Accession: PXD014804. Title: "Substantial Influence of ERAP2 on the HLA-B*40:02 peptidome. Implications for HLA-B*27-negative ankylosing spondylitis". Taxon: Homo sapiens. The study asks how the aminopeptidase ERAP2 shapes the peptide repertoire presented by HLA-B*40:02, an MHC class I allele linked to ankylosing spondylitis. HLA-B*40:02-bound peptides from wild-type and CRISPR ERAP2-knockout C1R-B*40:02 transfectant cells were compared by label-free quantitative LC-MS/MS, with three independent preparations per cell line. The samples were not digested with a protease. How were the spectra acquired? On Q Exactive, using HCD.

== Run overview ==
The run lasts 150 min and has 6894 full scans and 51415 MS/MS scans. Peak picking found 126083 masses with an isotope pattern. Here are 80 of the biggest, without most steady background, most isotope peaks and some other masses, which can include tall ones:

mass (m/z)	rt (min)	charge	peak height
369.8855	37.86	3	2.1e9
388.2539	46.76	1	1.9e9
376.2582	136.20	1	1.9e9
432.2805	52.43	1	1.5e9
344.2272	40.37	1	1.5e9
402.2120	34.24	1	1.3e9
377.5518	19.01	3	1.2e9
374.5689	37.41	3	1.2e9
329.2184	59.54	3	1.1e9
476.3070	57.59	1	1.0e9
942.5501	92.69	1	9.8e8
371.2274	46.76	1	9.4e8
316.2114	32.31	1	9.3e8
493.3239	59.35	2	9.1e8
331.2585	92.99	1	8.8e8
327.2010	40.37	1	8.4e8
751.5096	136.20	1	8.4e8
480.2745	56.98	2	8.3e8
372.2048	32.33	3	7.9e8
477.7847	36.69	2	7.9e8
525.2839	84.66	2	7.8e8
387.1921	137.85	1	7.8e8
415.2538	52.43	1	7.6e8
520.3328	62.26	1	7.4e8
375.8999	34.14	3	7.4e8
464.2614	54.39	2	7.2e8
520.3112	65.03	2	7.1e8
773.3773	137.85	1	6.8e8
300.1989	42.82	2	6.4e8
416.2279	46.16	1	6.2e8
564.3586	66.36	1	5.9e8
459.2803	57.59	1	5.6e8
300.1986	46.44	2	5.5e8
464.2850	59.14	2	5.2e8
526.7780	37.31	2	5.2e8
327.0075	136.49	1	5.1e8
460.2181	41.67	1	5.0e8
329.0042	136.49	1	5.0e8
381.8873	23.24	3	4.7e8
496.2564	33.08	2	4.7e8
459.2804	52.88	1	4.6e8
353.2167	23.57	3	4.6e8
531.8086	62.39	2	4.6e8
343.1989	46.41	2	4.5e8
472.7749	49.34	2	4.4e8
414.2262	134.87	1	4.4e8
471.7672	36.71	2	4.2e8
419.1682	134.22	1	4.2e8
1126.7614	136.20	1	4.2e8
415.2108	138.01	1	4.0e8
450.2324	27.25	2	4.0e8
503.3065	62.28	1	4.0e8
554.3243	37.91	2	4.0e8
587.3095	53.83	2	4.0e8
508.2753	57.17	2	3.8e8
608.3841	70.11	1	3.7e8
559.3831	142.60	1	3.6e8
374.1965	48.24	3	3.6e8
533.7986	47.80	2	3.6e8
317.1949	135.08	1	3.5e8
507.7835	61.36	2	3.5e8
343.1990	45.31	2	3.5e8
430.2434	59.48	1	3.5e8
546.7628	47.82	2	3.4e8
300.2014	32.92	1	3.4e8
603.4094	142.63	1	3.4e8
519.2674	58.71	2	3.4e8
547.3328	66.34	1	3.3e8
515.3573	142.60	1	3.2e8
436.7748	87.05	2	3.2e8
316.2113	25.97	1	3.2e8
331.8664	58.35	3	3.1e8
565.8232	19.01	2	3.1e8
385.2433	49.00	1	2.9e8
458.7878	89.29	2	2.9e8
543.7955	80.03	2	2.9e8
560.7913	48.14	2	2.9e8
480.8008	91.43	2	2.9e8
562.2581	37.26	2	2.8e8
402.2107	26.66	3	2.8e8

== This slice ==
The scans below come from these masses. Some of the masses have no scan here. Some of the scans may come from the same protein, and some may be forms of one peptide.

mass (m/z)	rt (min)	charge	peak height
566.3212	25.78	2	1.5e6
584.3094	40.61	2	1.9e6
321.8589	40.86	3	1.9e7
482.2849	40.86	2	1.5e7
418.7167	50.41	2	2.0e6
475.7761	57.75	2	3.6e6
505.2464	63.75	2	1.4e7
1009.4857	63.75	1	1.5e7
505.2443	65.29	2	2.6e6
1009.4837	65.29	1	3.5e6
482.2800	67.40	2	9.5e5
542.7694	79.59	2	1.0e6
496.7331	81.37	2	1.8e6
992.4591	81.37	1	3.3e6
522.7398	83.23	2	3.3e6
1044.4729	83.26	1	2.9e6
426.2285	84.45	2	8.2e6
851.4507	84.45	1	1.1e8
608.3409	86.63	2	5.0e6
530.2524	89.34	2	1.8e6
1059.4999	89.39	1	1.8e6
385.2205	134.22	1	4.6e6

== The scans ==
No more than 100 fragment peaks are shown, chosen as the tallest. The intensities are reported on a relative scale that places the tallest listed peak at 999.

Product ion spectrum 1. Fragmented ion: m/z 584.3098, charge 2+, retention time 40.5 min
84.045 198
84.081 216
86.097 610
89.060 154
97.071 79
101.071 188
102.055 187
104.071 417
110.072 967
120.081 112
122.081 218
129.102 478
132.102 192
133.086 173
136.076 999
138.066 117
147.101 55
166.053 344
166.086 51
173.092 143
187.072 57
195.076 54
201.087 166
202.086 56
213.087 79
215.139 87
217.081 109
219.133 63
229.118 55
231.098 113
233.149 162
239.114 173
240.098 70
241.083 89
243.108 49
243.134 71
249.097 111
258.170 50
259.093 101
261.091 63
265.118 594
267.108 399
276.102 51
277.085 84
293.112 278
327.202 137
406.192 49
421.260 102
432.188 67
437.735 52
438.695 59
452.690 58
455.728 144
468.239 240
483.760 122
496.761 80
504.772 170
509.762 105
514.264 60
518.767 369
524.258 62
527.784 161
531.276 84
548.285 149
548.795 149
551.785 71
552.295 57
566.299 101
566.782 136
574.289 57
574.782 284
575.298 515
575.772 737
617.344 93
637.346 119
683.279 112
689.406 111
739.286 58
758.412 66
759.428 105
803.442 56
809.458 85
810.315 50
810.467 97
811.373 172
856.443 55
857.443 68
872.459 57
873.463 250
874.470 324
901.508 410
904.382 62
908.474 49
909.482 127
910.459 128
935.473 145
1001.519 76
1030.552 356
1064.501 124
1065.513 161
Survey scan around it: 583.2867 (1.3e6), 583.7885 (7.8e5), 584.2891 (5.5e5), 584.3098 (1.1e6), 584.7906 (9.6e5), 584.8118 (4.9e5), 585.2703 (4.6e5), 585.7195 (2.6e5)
Rank 1: HETRLPSNTL
Match confidence: 99%
Labelled peaks:
* 84.045 = imm(E-H2O)
* 86.097 = imm(L/I)
* 102.055 = imm(E)
* 110.072 = imm(H)
* 132.102 = y1
* 215.139 = y2-H2O
* 233.149 = y2
* 239.114 = a2
* 249.097 = b2-H2O
* 267.108 = b2
* 468.239 = b8++
* 509.762 = b9-H2O++
* 518.767 = b9++
* 524.258 = b4
* 531.276 = y5
* 575.298 = parent-H2O++
* 637.346 = b5
* 901.508 = y8
* 935.473 = b8
* 1030.552 = y9

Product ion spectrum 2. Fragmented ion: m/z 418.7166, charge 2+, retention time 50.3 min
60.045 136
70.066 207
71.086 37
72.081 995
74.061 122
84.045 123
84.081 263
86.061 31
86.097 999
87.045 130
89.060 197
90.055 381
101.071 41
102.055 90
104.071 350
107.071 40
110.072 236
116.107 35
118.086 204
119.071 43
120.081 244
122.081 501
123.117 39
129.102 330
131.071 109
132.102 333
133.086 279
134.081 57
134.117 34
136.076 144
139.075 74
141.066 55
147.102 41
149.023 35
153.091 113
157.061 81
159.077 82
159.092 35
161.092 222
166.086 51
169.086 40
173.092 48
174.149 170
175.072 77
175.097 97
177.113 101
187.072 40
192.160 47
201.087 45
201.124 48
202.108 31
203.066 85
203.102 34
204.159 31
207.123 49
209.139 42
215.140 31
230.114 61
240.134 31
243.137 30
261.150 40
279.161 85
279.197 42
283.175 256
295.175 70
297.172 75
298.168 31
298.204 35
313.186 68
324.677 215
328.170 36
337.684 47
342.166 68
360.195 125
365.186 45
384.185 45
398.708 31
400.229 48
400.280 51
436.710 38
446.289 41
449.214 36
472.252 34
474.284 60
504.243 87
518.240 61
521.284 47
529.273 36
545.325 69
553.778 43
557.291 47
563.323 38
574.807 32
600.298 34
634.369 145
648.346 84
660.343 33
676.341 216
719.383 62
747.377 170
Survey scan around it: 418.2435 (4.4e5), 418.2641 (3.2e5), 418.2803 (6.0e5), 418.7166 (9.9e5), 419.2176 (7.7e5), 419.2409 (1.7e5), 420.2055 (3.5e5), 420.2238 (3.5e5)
Rank 1: SDLRGFAA
Match confidence: 99%
Labelled peaks:
* 60.045 = a1
* 86.097 = imm(L/I)
* 90.055 = y1
* 120.081 = imm(F)
* 161.092 = y2
* 175.072 = a2
* 203.066 = b2
* 365.186 = y4
* 472.252 = b4
* 474.284 = int(LRGF)
* 521.284 = y5
* 529.273 = b5
* 634.369 = y6
* 648.346 = a6
* 676.341 = b6
* 719.383 = a7
* 747.377 = b7

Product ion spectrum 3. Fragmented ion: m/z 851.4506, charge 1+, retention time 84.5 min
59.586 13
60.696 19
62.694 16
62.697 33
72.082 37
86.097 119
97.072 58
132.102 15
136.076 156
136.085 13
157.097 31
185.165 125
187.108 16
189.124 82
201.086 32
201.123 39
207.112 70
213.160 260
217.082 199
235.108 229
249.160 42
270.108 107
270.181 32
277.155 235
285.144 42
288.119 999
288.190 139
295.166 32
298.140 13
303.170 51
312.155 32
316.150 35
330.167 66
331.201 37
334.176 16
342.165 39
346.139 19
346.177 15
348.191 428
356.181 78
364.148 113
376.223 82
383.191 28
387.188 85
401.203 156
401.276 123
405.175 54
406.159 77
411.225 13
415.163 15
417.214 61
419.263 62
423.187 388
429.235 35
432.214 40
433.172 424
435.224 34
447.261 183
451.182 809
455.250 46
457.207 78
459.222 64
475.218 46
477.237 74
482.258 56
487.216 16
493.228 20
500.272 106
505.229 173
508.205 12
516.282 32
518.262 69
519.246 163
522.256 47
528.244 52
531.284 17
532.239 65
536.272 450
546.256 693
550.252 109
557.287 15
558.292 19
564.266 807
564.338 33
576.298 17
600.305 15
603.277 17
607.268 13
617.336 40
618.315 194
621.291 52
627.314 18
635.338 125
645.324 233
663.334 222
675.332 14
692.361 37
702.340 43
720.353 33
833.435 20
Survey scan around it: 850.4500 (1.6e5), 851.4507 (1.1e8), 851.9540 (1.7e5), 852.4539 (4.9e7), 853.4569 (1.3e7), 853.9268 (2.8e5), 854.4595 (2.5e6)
Rank 1: SEAYLVGL
Match confidence: 99%
Labelled peaks:
* 72.082 = imm(V)
* 86.097 = imm(L/I)
* 132.102 = y1
* 136.076 = imm(Y)
* 157.097 = int(VG)
* 185.165 = int(LV-CO)
* 189.124 = y2
* 201.086 = int(EA)
* 207.112 = int(AY-CO)
* 213.160 = int(LV)
* 217.082 = b2
* 235.108 = int(AY)
* 249.160 = int(YL-CO)
* 270.181 = y3-H2O
* 277.155 = int(YL)
* 288.119 = b3
* 288.190 = y3
* 346.139 = int(EAY-H2O)
* 348.191 = int(AYL)
* 364.148 = int(EAY)
* 376.223 = int(YLV)
* 401.276 = y4
* 423.187 = a4
* 433.172 = b4-H2O
* 447.261 = int(AYLV)
* 451.182 = b4
* 477.237 = int(EAYL)
* 536.272 = a5
* 546.256 = b5-H2O
* 564.266 = b5
* 564.338 = y5
* 635.338 = a6
* 645.324 = b6-H2O
* 663.334 = b6
* 692.361 = a7
* 702.340 = b7-H2O
* 720.353 = b7
* 833.435 = parent-H2O

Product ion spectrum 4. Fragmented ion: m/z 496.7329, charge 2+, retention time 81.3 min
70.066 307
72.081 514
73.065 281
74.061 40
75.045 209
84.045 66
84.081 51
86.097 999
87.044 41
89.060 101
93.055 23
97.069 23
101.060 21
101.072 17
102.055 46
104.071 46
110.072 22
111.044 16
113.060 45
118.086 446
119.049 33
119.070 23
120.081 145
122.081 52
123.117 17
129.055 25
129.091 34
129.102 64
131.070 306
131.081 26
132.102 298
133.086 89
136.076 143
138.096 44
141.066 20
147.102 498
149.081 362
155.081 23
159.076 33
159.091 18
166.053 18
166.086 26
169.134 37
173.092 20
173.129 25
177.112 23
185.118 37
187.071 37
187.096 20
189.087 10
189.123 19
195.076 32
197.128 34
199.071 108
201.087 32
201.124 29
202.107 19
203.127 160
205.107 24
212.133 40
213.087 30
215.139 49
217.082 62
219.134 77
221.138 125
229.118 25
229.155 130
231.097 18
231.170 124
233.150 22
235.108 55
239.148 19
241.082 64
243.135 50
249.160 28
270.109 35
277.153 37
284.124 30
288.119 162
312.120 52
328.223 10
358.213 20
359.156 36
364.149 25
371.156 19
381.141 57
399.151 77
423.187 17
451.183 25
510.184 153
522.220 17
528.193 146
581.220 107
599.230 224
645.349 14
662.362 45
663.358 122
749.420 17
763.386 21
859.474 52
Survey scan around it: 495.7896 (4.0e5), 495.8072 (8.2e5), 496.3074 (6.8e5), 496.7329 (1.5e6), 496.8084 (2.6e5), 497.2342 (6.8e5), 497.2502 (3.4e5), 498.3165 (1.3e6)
Rank 1: (pyro)-QEASEAYLV
Match confidence: 99%
Labelled peaks:
* 72.081 = imm(V)
* 84.045 = a1
* 86.097 = imm(L/I)
* 101.072 = imm(Q)
* 102.055 = imm(E)
* 118.086 = y1
* 136.076 = imm(Y)
* 213.087 = a2
* 231.170 = y2
* 241.082 = b2
* 270.109 = int(EAS-H2O)
* 284.124 = a3
* 288.119 = int(EAS)
* 312.120 = b3
* 359.156 = int(ASEA)
* 364.149 = int(EAY)
* 371.156 = a4
* 381.141 = b4-H2O
* 399.151 = b4
* 451.183 = int(SEAY)
* 510.184 = b5-H2O
* 528.193 = b5
* 581.220 = b6-H2O
* 599.230 = b6

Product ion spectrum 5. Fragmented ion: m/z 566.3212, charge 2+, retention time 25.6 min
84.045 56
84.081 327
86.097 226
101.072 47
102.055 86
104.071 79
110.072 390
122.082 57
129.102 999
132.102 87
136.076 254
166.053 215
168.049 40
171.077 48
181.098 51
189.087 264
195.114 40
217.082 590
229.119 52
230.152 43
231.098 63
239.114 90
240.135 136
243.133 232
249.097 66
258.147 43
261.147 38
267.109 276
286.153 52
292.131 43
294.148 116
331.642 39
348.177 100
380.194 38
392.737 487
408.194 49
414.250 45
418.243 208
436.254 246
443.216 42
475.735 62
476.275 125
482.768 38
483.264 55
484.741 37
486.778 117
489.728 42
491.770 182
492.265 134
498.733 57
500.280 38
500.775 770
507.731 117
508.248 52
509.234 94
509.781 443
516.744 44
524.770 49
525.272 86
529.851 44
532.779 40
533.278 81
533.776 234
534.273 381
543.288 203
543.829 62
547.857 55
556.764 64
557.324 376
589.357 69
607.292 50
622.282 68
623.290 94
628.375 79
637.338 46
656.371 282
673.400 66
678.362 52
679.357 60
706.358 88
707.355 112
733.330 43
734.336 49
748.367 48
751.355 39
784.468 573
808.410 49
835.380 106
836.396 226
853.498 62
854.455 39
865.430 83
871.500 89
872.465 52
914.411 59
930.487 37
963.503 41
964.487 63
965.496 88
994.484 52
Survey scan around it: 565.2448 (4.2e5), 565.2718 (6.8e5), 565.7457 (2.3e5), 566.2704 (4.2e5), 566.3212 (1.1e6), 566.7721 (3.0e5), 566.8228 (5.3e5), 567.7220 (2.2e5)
Rank 1: REKEIKSEL
Match confidence: 99%
Labelled peaks:
* 84.045 = imm(E-H2O)
* 84.081 = imm(K-NH3)
* 86.097 = imm(L/I)
* 102.055 = imm(E)
* 132.102 = y1
* 243.133 = y2-H2O
* 261.147 = y2
* 286.153 = b2
* 348.177 = y3
* 392.737 = b6++
* 414.250 = b3
* 436.254 = b7++
* 476.275 = y4
* 491.770 = b8-H2O++
* 492.265 = b8-NH3++
* 500.775 = b8++
* 525.272 = b4-H2O
* 543.288 = b4
* 589.357 = y5
* 628.375 = a5
* 656.371 = b5
* 784.468 = b6
* 853.498 = b7-H2O
* 871.500 = b7

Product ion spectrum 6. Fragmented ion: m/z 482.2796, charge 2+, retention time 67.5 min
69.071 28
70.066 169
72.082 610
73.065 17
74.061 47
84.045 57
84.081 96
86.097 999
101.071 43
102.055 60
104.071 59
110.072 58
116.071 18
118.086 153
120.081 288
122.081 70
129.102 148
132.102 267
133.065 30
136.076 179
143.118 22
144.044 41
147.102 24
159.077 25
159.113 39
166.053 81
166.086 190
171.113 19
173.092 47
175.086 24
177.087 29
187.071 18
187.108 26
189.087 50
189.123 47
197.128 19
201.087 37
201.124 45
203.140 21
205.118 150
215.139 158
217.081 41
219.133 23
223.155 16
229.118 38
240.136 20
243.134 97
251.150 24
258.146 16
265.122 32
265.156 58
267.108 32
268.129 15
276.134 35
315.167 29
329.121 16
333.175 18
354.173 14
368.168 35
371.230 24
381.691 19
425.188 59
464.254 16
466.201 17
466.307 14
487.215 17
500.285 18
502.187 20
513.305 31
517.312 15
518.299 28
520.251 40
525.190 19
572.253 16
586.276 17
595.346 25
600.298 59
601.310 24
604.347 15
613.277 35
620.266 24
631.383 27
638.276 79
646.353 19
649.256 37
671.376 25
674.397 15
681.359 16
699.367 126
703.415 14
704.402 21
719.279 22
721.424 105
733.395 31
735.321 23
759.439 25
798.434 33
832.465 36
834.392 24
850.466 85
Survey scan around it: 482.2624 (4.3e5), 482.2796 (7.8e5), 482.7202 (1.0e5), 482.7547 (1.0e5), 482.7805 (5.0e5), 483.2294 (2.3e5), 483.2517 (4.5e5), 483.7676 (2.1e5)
Rank 1: IEKLFQSV
Match confidence: 99%
Labelled peaks:
* 72.082 = imm(V)
* 84.045 = imm(E-H2O)
* 84.081 = imm(K-NH3)
* 86.097 = imm(L/I)
* 101.071 = imm(Q)
* 102.055 = imm(E)
* 118.086 = y1
* 120.081 = imm(F)
* 187.108 = y2-H2O
* 205.118 = y2
* 215.139 = a2
* 240.136 = int(EK-H2O)
* 243.134 = b2
* 258.146 = int(EK)
* 276.134 = int(FQ)
* 315.167 = y3-H2O
* 333.175 = y3
* 371.230 = b3
* 466.307 = b4-H2O
* 517.312 = int(KLFQ)
* 518.299 = int(EKLF)
* 631.383 = b5
* 703.415 = y6-H2O
* 704.402 = y6-NH3
* 721.424 = y6
* 759.439 = b6
* 850.466 = y7

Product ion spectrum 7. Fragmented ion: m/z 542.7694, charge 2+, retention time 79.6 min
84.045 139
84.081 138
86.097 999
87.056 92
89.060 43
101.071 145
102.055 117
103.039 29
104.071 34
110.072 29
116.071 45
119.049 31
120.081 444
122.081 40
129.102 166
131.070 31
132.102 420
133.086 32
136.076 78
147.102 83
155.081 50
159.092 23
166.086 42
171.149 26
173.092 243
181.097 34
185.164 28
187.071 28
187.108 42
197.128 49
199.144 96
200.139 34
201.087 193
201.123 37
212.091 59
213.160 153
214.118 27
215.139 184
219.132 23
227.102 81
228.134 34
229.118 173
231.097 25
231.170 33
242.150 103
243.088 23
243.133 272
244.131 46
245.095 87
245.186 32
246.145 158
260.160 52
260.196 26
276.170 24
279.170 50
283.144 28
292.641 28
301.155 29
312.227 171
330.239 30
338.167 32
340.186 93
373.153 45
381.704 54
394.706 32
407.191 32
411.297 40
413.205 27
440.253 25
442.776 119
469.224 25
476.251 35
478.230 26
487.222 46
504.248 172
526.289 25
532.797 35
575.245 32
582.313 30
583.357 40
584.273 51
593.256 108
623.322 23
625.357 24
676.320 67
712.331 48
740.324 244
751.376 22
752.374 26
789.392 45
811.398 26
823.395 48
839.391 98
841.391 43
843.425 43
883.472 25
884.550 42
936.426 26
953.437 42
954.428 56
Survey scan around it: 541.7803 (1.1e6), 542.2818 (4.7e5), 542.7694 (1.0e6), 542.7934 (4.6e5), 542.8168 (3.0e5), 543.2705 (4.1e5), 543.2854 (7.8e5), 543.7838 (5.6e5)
Rank 1: KDYADFVNL
Match confidence: 99%
Labelled peaks:
* 84.081 = imm(K-NH3)
* 86.097 = imm(L/I)
* 87.056 = imm(N)
* 120.081 = imm(F)
* 132.102 = y1
* 136.076 = imm(Y)
* 227.102 = b2-NH3
* 228.134 = y2-H2O
* 229.118 = y2-NH3
* 244.131 = b2
* 246.145 = y2
* 407.191 = b3
* 478.230 = b4
* 575.245 = b5-H2O
* 593.256 = b5
* 712.331 = a6
* 740.324 = b6
* 811.398 = a7
* 823.395 = y7-H2O
* 839.391 = b7
* 953.437 = b8

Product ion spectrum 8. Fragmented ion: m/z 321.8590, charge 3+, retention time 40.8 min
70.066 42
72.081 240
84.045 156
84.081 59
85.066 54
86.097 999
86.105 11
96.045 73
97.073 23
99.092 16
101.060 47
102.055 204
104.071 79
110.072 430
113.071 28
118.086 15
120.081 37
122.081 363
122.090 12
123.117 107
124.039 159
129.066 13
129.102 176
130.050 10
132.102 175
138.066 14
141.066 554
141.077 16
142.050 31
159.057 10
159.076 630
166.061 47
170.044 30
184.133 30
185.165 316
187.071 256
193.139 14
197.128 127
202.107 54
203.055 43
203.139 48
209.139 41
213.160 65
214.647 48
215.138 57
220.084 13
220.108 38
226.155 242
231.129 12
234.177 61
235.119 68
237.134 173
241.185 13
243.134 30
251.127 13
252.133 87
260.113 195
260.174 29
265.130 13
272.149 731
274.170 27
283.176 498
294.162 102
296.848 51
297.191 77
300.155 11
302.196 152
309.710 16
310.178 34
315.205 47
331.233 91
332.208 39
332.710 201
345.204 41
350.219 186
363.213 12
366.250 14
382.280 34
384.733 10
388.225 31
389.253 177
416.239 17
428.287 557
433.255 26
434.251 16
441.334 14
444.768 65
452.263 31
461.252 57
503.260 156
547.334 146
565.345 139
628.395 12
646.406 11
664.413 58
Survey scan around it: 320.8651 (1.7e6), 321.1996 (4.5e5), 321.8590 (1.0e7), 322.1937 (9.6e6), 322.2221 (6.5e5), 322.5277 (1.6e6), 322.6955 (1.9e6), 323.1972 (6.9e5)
Rank 1: GELVHPKAL
Match confidence: 99%
Labelled peaks:
* 70.066 = imm(P)
* 72.081 = imm(V)
* 84.045 = imm(E-H2O)
* 84.081 = imm(K-NH3)
* 86.097 = imm(L/I)
* 102.055 = imm(E)
* 110.072 = imm(H)
* 132.102 = y1
* 159.076 = a2
* 185.165 = int(LV-CO)
* 187.071 = b2
* 203.139 = y2
* 209.139 = int(VH-CO)
* 213.160 = int(LV)
* 214.647 = y4++
* 215.138 = int(EL-CO)
* 226.155 = int(PK)
* 235.119 = int(HP)
* 237.134 = int(VH)
* 243.134 = int(EL)
* 283.176 = y5++
* 297.191 = int(PKA)
* 300.155 = b3
* 331.233 = y3
* 332.710 = y6++
* 350.219 = int(LVH)
* 363.213 = int(HPK)
* 389.253 = y7++
* 428.287 = y4
* 434.251 = int(HPKA)
* 444.768 = y8-H2O++
* 565.345 = y5
* 664.413 = y6

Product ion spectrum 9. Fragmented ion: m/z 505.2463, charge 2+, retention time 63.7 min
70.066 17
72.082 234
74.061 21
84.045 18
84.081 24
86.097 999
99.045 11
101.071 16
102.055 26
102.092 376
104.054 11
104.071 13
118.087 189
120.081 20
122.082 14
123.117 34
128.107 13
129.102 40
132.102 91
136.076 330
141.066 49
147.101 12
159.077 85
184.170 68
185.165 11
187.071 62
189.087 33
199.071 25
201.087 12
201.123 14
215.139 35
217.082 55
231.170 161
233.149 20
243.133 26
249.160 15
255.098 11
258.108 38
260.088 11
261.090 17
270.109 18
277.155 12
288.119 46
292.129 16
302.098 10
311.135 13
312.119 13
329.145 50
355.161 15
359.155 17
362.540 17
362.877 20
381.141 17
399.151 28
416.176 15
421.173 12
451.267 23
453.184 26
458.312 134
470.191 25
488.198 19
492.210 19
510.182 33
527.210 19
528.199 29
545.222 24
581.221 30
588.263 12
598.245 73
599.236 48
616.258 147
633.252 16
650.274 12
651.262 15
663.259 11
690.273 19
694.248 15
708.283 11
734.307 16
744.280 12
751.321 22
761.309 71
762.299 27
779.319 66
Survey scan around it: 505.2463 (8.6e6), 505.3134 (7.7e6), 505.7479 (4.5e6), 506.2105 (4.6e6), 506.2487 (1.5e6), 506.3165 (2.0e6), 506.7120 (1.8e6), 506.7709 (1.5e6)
Relative to scan 4, the neutral mass is about 17.03 Da heavier. Recurring here: that scan's y1 and y2. Moved by the same mass: that scan's b2 to 258.108, b3 to 329.145, b4 to 416.176, b5 to 545.222, b6 to 616.258.
Rank 1: QEASEAYLV
Match confidence: 99%
Labelled peaks:
* 72.082 = imm(V)
* 84.045 = imm(E-H2O)
* 86.097 = imm(L/I)
* 101.071 = a1
* 102.055 = imm(E)
* 118.087 = y1
* 136.076 = imm(Y)
* 141.066 = int(AS-H2O)
* 159.077 = int(AS)
* 189.087 = int(SE-CO)
* 199.071 = int(SE-H2O)
* 201.087 = int(EA)
* 217.082 = int(SE)
* 231.170 = y2
* 249.160 = int(YL-CO)
* 258.108 = b2
* 270.109 = int(EAS-H2O)
* 277.155 = int(YL)
* 288.119 = int(EAS)
* 311.135 = b3-H2O
* 312.119 = b3-NH3
* 329.145 = b3
* 359.155 = int(ASEA)
* 399.151 = b4-NH3
* 416.176 = b4
* 527.210 = b5-H2O
* 528.199 = b5-NH3
* 545.222 = b5
* 588.263 = a6
* 598.245 = b6-H2O
* 599.236 = b6-NH3
* 616.258 = b6
* 751.321 = a7
* 761.309 = b7-H2O
* 762.299 = b7-NH3
* 779.319 = b7

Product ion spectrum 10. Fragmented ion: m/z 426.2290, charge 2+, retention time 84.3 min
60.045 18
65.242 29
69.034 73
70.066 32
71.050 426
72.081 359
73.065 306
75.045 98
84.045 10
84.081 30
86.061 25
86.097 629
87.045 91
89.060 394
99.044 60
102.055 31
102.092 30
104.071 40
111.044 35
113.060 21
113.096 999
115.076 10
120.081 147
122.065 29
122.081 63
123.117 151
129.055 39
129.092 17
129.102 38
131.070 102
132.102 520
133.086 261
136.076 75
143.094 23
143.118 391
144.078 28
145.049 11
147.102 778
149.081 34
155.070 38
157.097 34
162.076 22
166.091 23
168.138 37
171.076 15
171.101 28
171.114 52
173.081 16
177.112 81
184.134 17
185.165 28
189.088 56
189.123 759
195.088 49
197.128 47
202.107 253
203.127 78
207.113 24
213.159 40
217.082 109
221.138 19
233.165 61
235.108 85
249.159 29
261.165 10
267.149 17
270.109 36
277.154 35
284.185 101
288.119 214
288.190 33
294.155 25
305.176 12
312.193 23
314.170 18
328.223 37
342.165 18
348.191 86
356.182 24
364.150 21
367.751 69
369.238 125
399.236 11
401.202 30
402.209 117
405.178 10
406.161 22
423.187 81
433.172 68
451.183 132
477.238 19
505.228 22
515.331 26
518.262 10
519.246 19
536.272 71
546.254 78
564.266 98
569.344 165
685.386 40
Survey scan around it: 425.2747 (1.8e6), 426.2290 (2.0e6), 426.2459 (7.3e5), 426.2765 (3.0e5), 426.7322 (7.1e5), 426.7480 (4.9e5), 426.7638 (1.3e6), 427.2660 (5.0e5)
Same neutral mass as scan 3, in a different charge state and at about the same time. Shared peaks include that scan's b2, b3, b4, b5, y1, y2 and y3.
Rank 1: SEAYLVGL
Match confidence: 99%
Labelled peaks:
* 60.045 = a1
* 72.081 = imm(V)
* 84.045 = imm(E-H2O)
* 86.097 = imm(L/I)
* 102.055 = imm(E)
* 132.102 = y1
* 136.076 = imm(Y)
* 171.114 = y2-H2O
* 189.088 = a2
* 189.123 = y2
* 217.082 = b2
* 270.109 = b3-H2O
* 288.119 = b3
* 288.190 = y3
* 348.191 = int(AYL)
* 364.150 = int(EAY)
* 423.187 = a4
* 433.172 = b4-H2O
* 451.183 = b4
* 477.238 = int(EAYL)
* 536.272 = a5
* 546.254 = b5-H2O
* 564.266 = b5

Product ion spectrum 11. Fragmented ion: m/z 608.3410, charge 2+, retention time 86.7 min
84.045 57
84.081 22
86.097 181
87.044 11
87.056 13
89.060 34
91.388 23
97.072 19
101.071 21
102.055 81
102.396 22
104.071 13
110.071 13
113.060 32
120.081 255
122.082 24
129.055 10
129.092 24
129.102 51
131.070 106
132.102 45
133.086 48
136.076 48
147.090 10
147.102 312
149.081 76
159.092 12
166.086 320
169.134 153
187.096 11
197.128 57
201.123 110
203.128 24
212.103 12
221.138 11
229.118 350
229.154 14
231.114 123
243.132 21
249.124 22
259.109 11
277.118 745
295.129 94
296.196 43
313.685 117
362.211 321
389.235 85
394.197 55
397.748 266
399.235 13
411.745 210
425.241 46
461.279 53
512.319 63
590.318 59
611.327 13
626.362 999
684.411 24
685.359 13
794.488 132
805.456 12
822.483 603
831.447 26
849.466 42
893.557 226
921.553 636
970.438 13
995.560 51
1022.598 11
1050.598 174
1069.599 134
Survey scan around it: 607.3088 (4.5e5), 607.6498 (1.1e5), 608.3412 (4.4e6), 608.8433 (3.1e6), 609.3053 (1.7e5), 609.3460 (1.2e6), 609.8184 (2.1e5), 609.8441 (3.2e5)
Rank 1: RELLNPVVEF
Match confidence: 99%
Labelled peaks:
* 84.045 = imm(E-H2O)
* 86.097 = imm(L/I)
* 87.056 = imm(N)
* 102.055 = imm(E)
* 120.081 = imm(F)
* 166.086 = y1
* 169.134 = int(PV-CO)
* 197.128 = int(PV)
* 201.123 = int(VE-CO)
* 212.103 = int(NP)
* 229.118 = int(VE)
* 243.132 = int(EL)
* 277.118 = y2-H2O
* 295.129 = y2
* 296.196 = int(PVV)
* 313.685 = b5++
* 362.211 = b6++
* 394.197 = y3
* 399.235 = b3
* 411.745 = b7++
* 425.241 = int(PVVE)
* 461.279 = b8++
* 512.319 = b4
* 590.318 = y5
* 626.362 = b5
* 794.488 = a7
* 805.456 = b7-NH3
* 822.483 = b7
* 893.557 = a8
* 921.553 = b8
* 1022.598 = a9
* 1050.598 = b9

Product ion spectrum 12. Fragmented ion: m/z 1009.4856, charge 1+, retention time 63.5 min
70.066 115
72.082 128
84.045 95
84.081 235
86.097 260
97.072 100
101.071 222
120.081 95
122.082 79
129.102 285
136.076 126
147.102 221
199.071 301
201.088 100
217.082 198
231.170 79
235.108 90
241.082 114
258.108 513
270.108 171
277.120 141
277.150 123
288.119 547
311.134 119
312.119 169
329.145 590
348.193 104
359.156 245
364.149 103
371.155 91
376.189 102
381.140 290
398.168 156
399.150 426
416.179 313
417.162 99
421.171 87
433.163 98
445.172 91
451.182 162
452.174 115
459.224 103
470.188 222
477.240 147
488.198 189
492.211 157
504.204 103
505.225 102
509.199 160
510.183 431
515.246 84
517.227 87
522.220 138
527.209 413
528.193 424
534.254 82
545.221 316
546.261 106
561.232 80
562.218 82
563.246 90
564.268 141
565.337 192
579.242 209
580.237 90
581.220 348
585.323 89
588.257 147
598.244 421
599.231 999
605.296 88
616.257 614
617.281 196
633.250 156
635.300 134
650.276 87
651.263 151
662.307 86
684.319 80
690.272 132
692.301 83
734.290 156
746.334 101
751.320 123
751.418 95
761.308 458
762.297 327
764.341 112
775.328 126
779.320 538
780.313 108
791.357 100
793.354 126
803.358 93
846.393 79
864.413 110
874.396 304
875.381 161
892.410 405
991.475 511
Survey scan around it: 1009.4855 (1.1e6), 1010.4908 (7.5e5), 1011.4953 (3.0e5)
Same neutral mass as scan 9, at another charge and at about the same time. Shared peaks include scan 9's b2, b3, b4, b5, b6, b7 and y2.
Rank 1: QEASEAYLV
Match confidence: 99%
Labelled peaks:
* 72.082 = imm(V)
* 84.045 = imm(E-H2O)
* 86.097 = imm(L/I)
* 101.071 = a1
* 136.076 = imm(Y)
* 199.071 = int(SE-H2O)
* 201.088 = int(EA)
* 217.082 = int(SE)
* 231.170 = y2
* 235.108 = int(AY)
* 258.108 = b2
* 270.108 = int(EAS-H2O)
* 288.119 = int(EAS)
* 329.145 = b3
* 348.193 = int(AYL)
* 359.156 = int(ASEA)
* 364.149 = int(EAY)
* 398.168 = b4-H2O
* 399.150 = b4-NH3
* 416.179 = b4
* 417.162 = int(EASE)
* 451.182 = int(SEAY)
* 517.227 = a5
* 527.209 = b5-H2O
* 528.193 = b5-NH3
* 545.221 = b5
* 598.244 = b6-H2O
* 599.231 = b6-NH3
* 616.257 = b6
* 751.320 = a7
* 761.308 = b7-H2O
* 762.297 = b7-NH3
* 779.320 = b7
* 864.413 = a8
* 874.396 = b8-H2O
* 875.381 = b8-NH3
* 892.410 = b8
* 991.475 = parent-H2O

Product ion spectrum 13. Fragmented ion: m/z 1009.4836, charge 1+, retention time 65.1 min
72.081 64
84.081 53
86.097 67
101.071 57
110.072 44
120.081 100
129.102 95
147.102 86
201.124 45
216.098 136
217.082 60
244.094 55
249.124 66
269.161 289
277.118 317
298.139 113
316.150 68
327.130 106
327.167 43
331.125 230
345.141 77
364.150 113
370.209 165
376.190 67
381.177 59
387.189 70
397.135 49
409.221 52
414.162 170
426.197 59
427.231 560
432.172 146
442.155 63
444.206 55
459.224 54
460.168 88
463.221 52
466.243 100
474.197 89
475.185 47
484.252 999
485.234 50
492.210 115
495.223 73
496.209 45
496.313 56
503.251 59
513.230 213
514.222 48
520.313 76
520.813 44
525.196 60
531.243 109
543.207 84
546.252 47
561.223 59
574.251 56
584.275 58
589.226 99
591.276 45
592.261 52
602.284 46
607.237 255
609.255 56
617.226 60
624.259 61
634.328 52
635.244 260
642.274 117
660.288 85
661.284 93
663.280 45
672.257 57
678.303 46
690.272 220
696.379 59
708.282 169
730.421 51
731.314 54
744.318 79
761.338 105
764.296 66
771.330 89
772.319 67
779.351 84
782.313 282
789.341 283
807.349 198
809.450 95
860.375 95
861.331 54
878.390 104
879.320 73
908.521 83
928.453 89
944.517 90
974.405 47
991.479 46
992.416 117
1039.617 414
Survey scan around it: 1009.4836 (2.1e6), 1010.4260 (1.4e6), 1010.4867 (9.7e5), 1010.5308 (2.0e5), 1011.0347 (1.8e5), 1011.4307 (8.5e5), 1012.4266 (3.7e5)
Rank 1: FESQDTVAL
Match confidence: 99%
Labelled peaks:
* 72.081 = imm(V)
* 86.097 = imm(L/I)
* 101.071 = imm(Q)
* 120.081 = imm(F)
* 249.124 = a2
* 277.118 = b2
* 298.139 = int(DTV-H2O)
* 316.150 = int(DTV)
* 327.130 = int(ESQ-H2O)
* 331.125 = int(SQD)
* 345.141 = int(ESQ)
* 364.150 = b3
* 387.189 = int(DTVA)
* 432.172 = int(SQDT)
* 444.206 = int(QDTV)
* 460.168 = int(ESQD)
* 474.197 = b4-H2O
* 475.185 = b4-NH3
* 492.210 = b4
* 589.226 = b5-H2O
* 607.237 = b5
* 690.272 = b6-H2O
* 708.282 = b6
* 789.341 = b7-H2O
* 807.349 = b7
* 860.375 = b8-H2O
* 878.390 = b8
* 991.479 = parent-H2O

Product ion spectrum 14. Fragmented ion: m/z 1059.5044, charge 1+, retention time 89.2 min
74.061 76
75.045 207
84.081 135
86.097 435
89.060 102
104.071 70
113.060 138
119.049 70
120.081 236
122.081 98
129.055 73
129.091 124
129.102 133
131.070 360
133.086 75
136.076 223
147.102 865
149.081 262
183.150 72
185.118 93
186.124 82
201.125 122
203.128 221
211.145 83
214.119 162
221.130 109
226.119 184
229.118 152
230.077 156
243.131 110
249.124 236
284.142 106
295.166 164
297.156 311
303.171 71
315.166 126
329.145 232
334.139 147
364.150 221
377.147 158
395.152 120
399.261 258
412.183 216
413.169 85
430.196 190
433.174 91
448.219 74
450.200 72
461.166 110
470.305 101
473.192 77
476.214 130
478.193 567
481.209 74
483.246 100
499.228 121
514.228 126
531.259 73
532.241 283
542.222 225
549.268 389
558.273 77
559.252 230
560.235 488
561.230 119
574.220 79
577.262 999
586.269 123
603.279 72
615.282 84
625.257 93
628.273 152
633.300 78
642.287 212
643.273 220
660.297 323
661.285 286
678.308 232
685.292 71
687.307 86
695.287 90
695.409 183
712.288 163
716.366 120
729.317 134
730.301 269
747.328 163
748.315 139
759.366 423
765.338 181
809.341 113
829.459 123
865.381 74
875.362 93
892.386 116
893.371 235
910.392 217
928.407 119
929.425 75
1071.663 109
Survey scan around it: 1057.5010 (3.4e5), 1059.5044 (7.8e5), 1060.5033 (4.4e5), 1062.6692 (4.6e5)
Rank 1: TFDNVTSYL
Match confidence: 95%
Labelled peaks:
* 74.061 = a1
* 86.097 = imm(L/I)
* 120.081 = imm(F)
* 136.076 = imm(Y)
* 221.130 = a2
* 249.124 = b2
* 295.166 = y2
* 297.156 = int(NVT-H2O)
* 315.166 = int(NVT)
* 329.145 = int(DNV)
* 364.150 = b3
* 377.147 = int(FDN)
* 430.196 = int(DNVT)
* 450.200 = a4
* 461.166 = b4-NH3
* 476.214 = int(FDNV)
* 478.193 = b4
* 483.246 = y4
* 549.268 = a5
* 559.252 = b5-H2O
* 560.235 = b5-NH3
* 577.262 = b5
* 660.297 = b6-H2O
* 661.285 = b6-NH3
* 678.308 = b6
* 747.328 = b7-H2O
* 748.315 = b7-NH3
* 765.338 = b7
* 910.392 = b8-H2O
* 928.407 = b8

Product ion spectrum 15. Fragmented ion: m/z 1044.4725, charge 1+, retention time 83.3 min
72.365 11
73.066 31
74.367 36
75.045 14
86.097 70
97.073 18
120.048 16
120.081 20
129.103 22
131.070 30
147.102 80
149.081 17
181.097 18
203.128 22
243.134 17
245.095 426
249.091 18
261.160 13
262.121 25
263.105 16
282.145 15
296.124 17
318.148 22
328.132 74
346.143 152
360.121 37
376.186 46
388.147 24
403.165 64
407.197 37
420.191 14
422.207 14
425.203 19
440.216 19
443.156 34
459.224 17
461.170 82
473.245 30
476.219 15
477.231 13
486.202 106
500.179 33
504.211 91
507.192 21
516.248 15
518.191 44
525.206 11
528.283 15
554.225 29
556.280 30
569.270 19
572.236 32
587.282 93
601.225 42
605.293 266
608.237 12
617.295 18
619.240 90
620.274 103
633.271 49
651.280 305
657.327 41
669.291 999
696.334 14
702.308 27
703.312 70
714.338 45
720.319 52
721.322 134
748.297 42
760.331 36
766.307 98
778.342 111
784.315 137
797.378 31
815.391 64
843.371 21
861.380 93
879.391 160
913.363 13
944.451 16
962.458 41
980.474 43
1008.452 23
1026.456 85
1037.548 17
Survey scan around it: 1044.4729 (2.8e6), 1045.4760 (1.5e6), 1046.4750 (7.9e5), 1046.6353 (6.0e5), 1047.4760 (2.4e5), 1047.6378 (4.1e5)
Rank 1: LFDPM(ox)TGTF
Match confidence: 99%
Labelled peaks:
* 86.097 = imm(L/I)
* 120.081 = imm(F)
* 245.095 = int(PM(ox))
* 249.091 = int(M(ox)T)
* 261.160 = b2
* 328.132 = int(PM(ox)T-H2O)
* 346.143 = int(PM(ox)T)
* 360.121 = int(DPM(ox))
* 376.186 = b3
* 403.165 = int(PM(ox)TG)
* 407.197 = y4-H2O
* 425.203 = y4
* 461.170 = int(DPM(ox)T)
* 504.211 = int(PM(ox)TGT)
* 507.192 = int(FDPM(ox))
* 554.225 = y5-H2O
* 556.280 = b5-CH4SO
* 572.236 = y5
* 605.293 = y6-CH4SO
* 620.274 = b5
* 651.280 = y6-H2O
* 657.327 = b6-CH4SO
* 669.291 = y6
* 703.312 = b6-H2O
* 720.319 = y7-CH4SO
* 721.322 = b6
* 760.331 = b7-H2O
* 766.307 = y7-H2O
* 778.342 = b7
* 784.315 = y7
* 815.391 = b8-CH4SO
* 861.380 = b8-H2O
* 879.391 = b8
* 980.474 = parent-CH4SO
* 1026.456 = parent-H2O

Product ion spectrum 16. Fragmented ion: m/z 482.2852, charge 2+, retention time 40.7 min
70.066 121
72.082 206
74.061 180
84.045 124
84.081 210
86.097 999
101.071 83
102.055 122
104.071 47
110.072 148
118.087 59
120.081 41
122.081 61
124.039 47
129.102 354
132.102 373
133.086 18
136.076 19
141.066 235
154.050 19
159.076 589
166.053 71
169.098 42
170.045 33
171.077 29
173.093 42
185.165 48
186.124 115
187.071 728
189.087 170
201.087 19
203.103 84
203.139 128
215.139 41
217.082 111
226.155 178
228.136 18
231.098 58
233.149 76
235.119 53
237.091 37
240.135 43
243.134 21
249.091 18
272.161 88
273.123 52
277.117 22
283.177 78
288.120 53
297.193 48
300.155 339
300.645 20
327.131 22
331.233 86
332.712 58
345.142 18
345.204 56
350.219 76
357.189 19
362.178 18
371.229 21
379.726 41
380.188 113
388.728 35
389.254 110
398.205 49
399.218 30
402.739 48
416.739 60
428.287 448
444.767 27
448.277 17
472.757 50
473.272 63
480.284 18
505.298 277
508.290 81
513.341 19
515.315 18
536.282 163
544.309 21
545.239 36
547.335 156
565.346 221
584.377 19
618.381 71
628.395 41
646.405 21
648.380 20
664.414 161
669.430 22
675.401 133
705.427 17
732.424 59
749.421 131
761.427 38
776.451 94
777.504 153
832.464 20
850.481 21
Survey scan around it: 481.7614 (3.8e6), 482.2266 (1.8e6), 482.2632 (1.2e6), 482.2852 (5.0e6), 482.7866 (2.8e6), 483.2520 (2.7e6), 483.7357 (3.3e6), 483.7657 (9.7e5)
Same neutral mass as scan 8, in a different charge state and at about the same time. Shared peaks include that scan's y2, y3, y4, y5, y5++, y6, y6++ and y7++.
Rank 1: GELVHPKAL
Match confidence: 99%
Labelled peaks:
* 70.066 = imm(P)
* 72.082 = imm(V)
* 84.045 = imm(E-H2O)
* 84.081 = imm(K-NH3)
* 86.097 = imm(L/I)
* 102.055 = imm(E)
* 110.072 = imm(H)
* 132.102 = y1
* 159.076 = a2
* 187.071 = b2
* 203.139 = y2
* 215.139 = int(EL-CO)
* 226.155 = int(PK)
* 235.119 = int(HP)
* 243.134 = int(EL)
* 272.161 = a3
* 283.177 = y5++
* 297.193 = int(PKA)
* 300.155 = b3
* 331.233 = y3
* 332.712 = y6++
* 350.219 = int(LVH)
* 371.229 = a4
* 389.254 = y7++
* 399.218 = b4
* 416.739 = b8++
* 428.287 = y4
* 444.767 = y8-H2O++
* 473.272 = parent-H2O++
* 508.290 = a5
* 536.282 = b5
* 565.346 = y5
* 664.414 = y6
* 761.427 = b7
* 777.504 = y7
* 832.464 = b8
Probable co-eluting peptide: GETGLGKSTL (2+), giving y2 233.149, b3 288.120, b4 345.142, y4 448.277, y5 505.298, y6 618.381, y7 675.401, y8 776.451

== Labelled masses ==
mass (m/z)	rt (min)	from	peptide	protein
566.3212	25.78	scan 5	REKEIKSEL	PRKDC
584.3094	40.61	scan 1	HETRLPSNTL	PRKDC
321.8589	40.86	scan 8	GELVHPKAL	HP1BP3
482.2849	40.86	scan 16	GELVHPKAL	HP1BP3
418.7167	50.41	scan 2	SDLRGFAA	CNOT1
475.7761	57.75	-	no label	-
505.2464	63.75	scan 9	QEASEAYLV	H3C15 (or a close relative)
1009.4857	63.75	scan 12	QEASEAYLV	H3C15 (or a close relative)
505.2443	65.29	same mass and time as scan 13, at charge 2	FESQDTVAL	PRKDC
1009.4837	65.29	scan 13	FESQDTVAL	PRKDC
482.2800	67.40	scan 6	IEKLFQSV	CNOT1
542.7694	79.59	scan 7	KDYADFVNL	COG2
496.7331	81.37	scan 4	(pyro)-QEASEAYLV	H3C15 (or a close relative)
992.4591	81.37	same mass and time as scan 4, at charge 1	(pyro)-QEASEAYLV	H3C15 (or a close relative)
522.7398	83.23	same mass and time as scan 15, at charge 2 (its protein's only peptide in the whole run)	LFDPM(ox)TGTF	GTF2E1 (rests on one peptide)
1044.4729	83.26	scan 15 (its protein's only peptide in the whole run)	LFDPM(ox)TGTF	GTF2E1 (rests on one peptide)
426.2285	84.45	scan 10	SEAYLVGL	H3C15 (or a close relative)
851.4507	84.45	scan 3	SEAYLVGL	H3C15 (or a close relative)
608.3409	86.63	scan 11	RELLNPVVEF	PRKDC
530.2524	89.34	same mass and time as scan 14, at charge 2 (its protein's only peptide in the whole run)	TFDNVTSYL	WDR4 (rests on one peptide)
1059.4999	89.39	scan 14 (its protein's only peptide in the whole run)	TFDNVTSYL	WDR4 (rests on one peptide)
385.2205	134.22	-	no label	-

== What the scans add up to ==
- Scans 1, 5, 11 and 13: 4 peptides of DNA-dependent protein kinase catalytic subunit (PRKDC, P78527). These scans cover residues 1001-1009, 2452-2461, 2527-2536 and 2753-2761 of its 4128 residues.
- Scans 2 and 6: 2 peptides of CCR4-NOT transcription complex subunit 1 (CNOT1, A5YKK6). These scans cover residues 139-146 and 2349-2356 of its 2376 residues.
- Scans 3, 4, 9, 10 and 12: 2 peptides of Histone H3.2 (H3C15, Q71DI3). These scans cover residues 94-104 of its 136 residues. Each could also come from a close relative.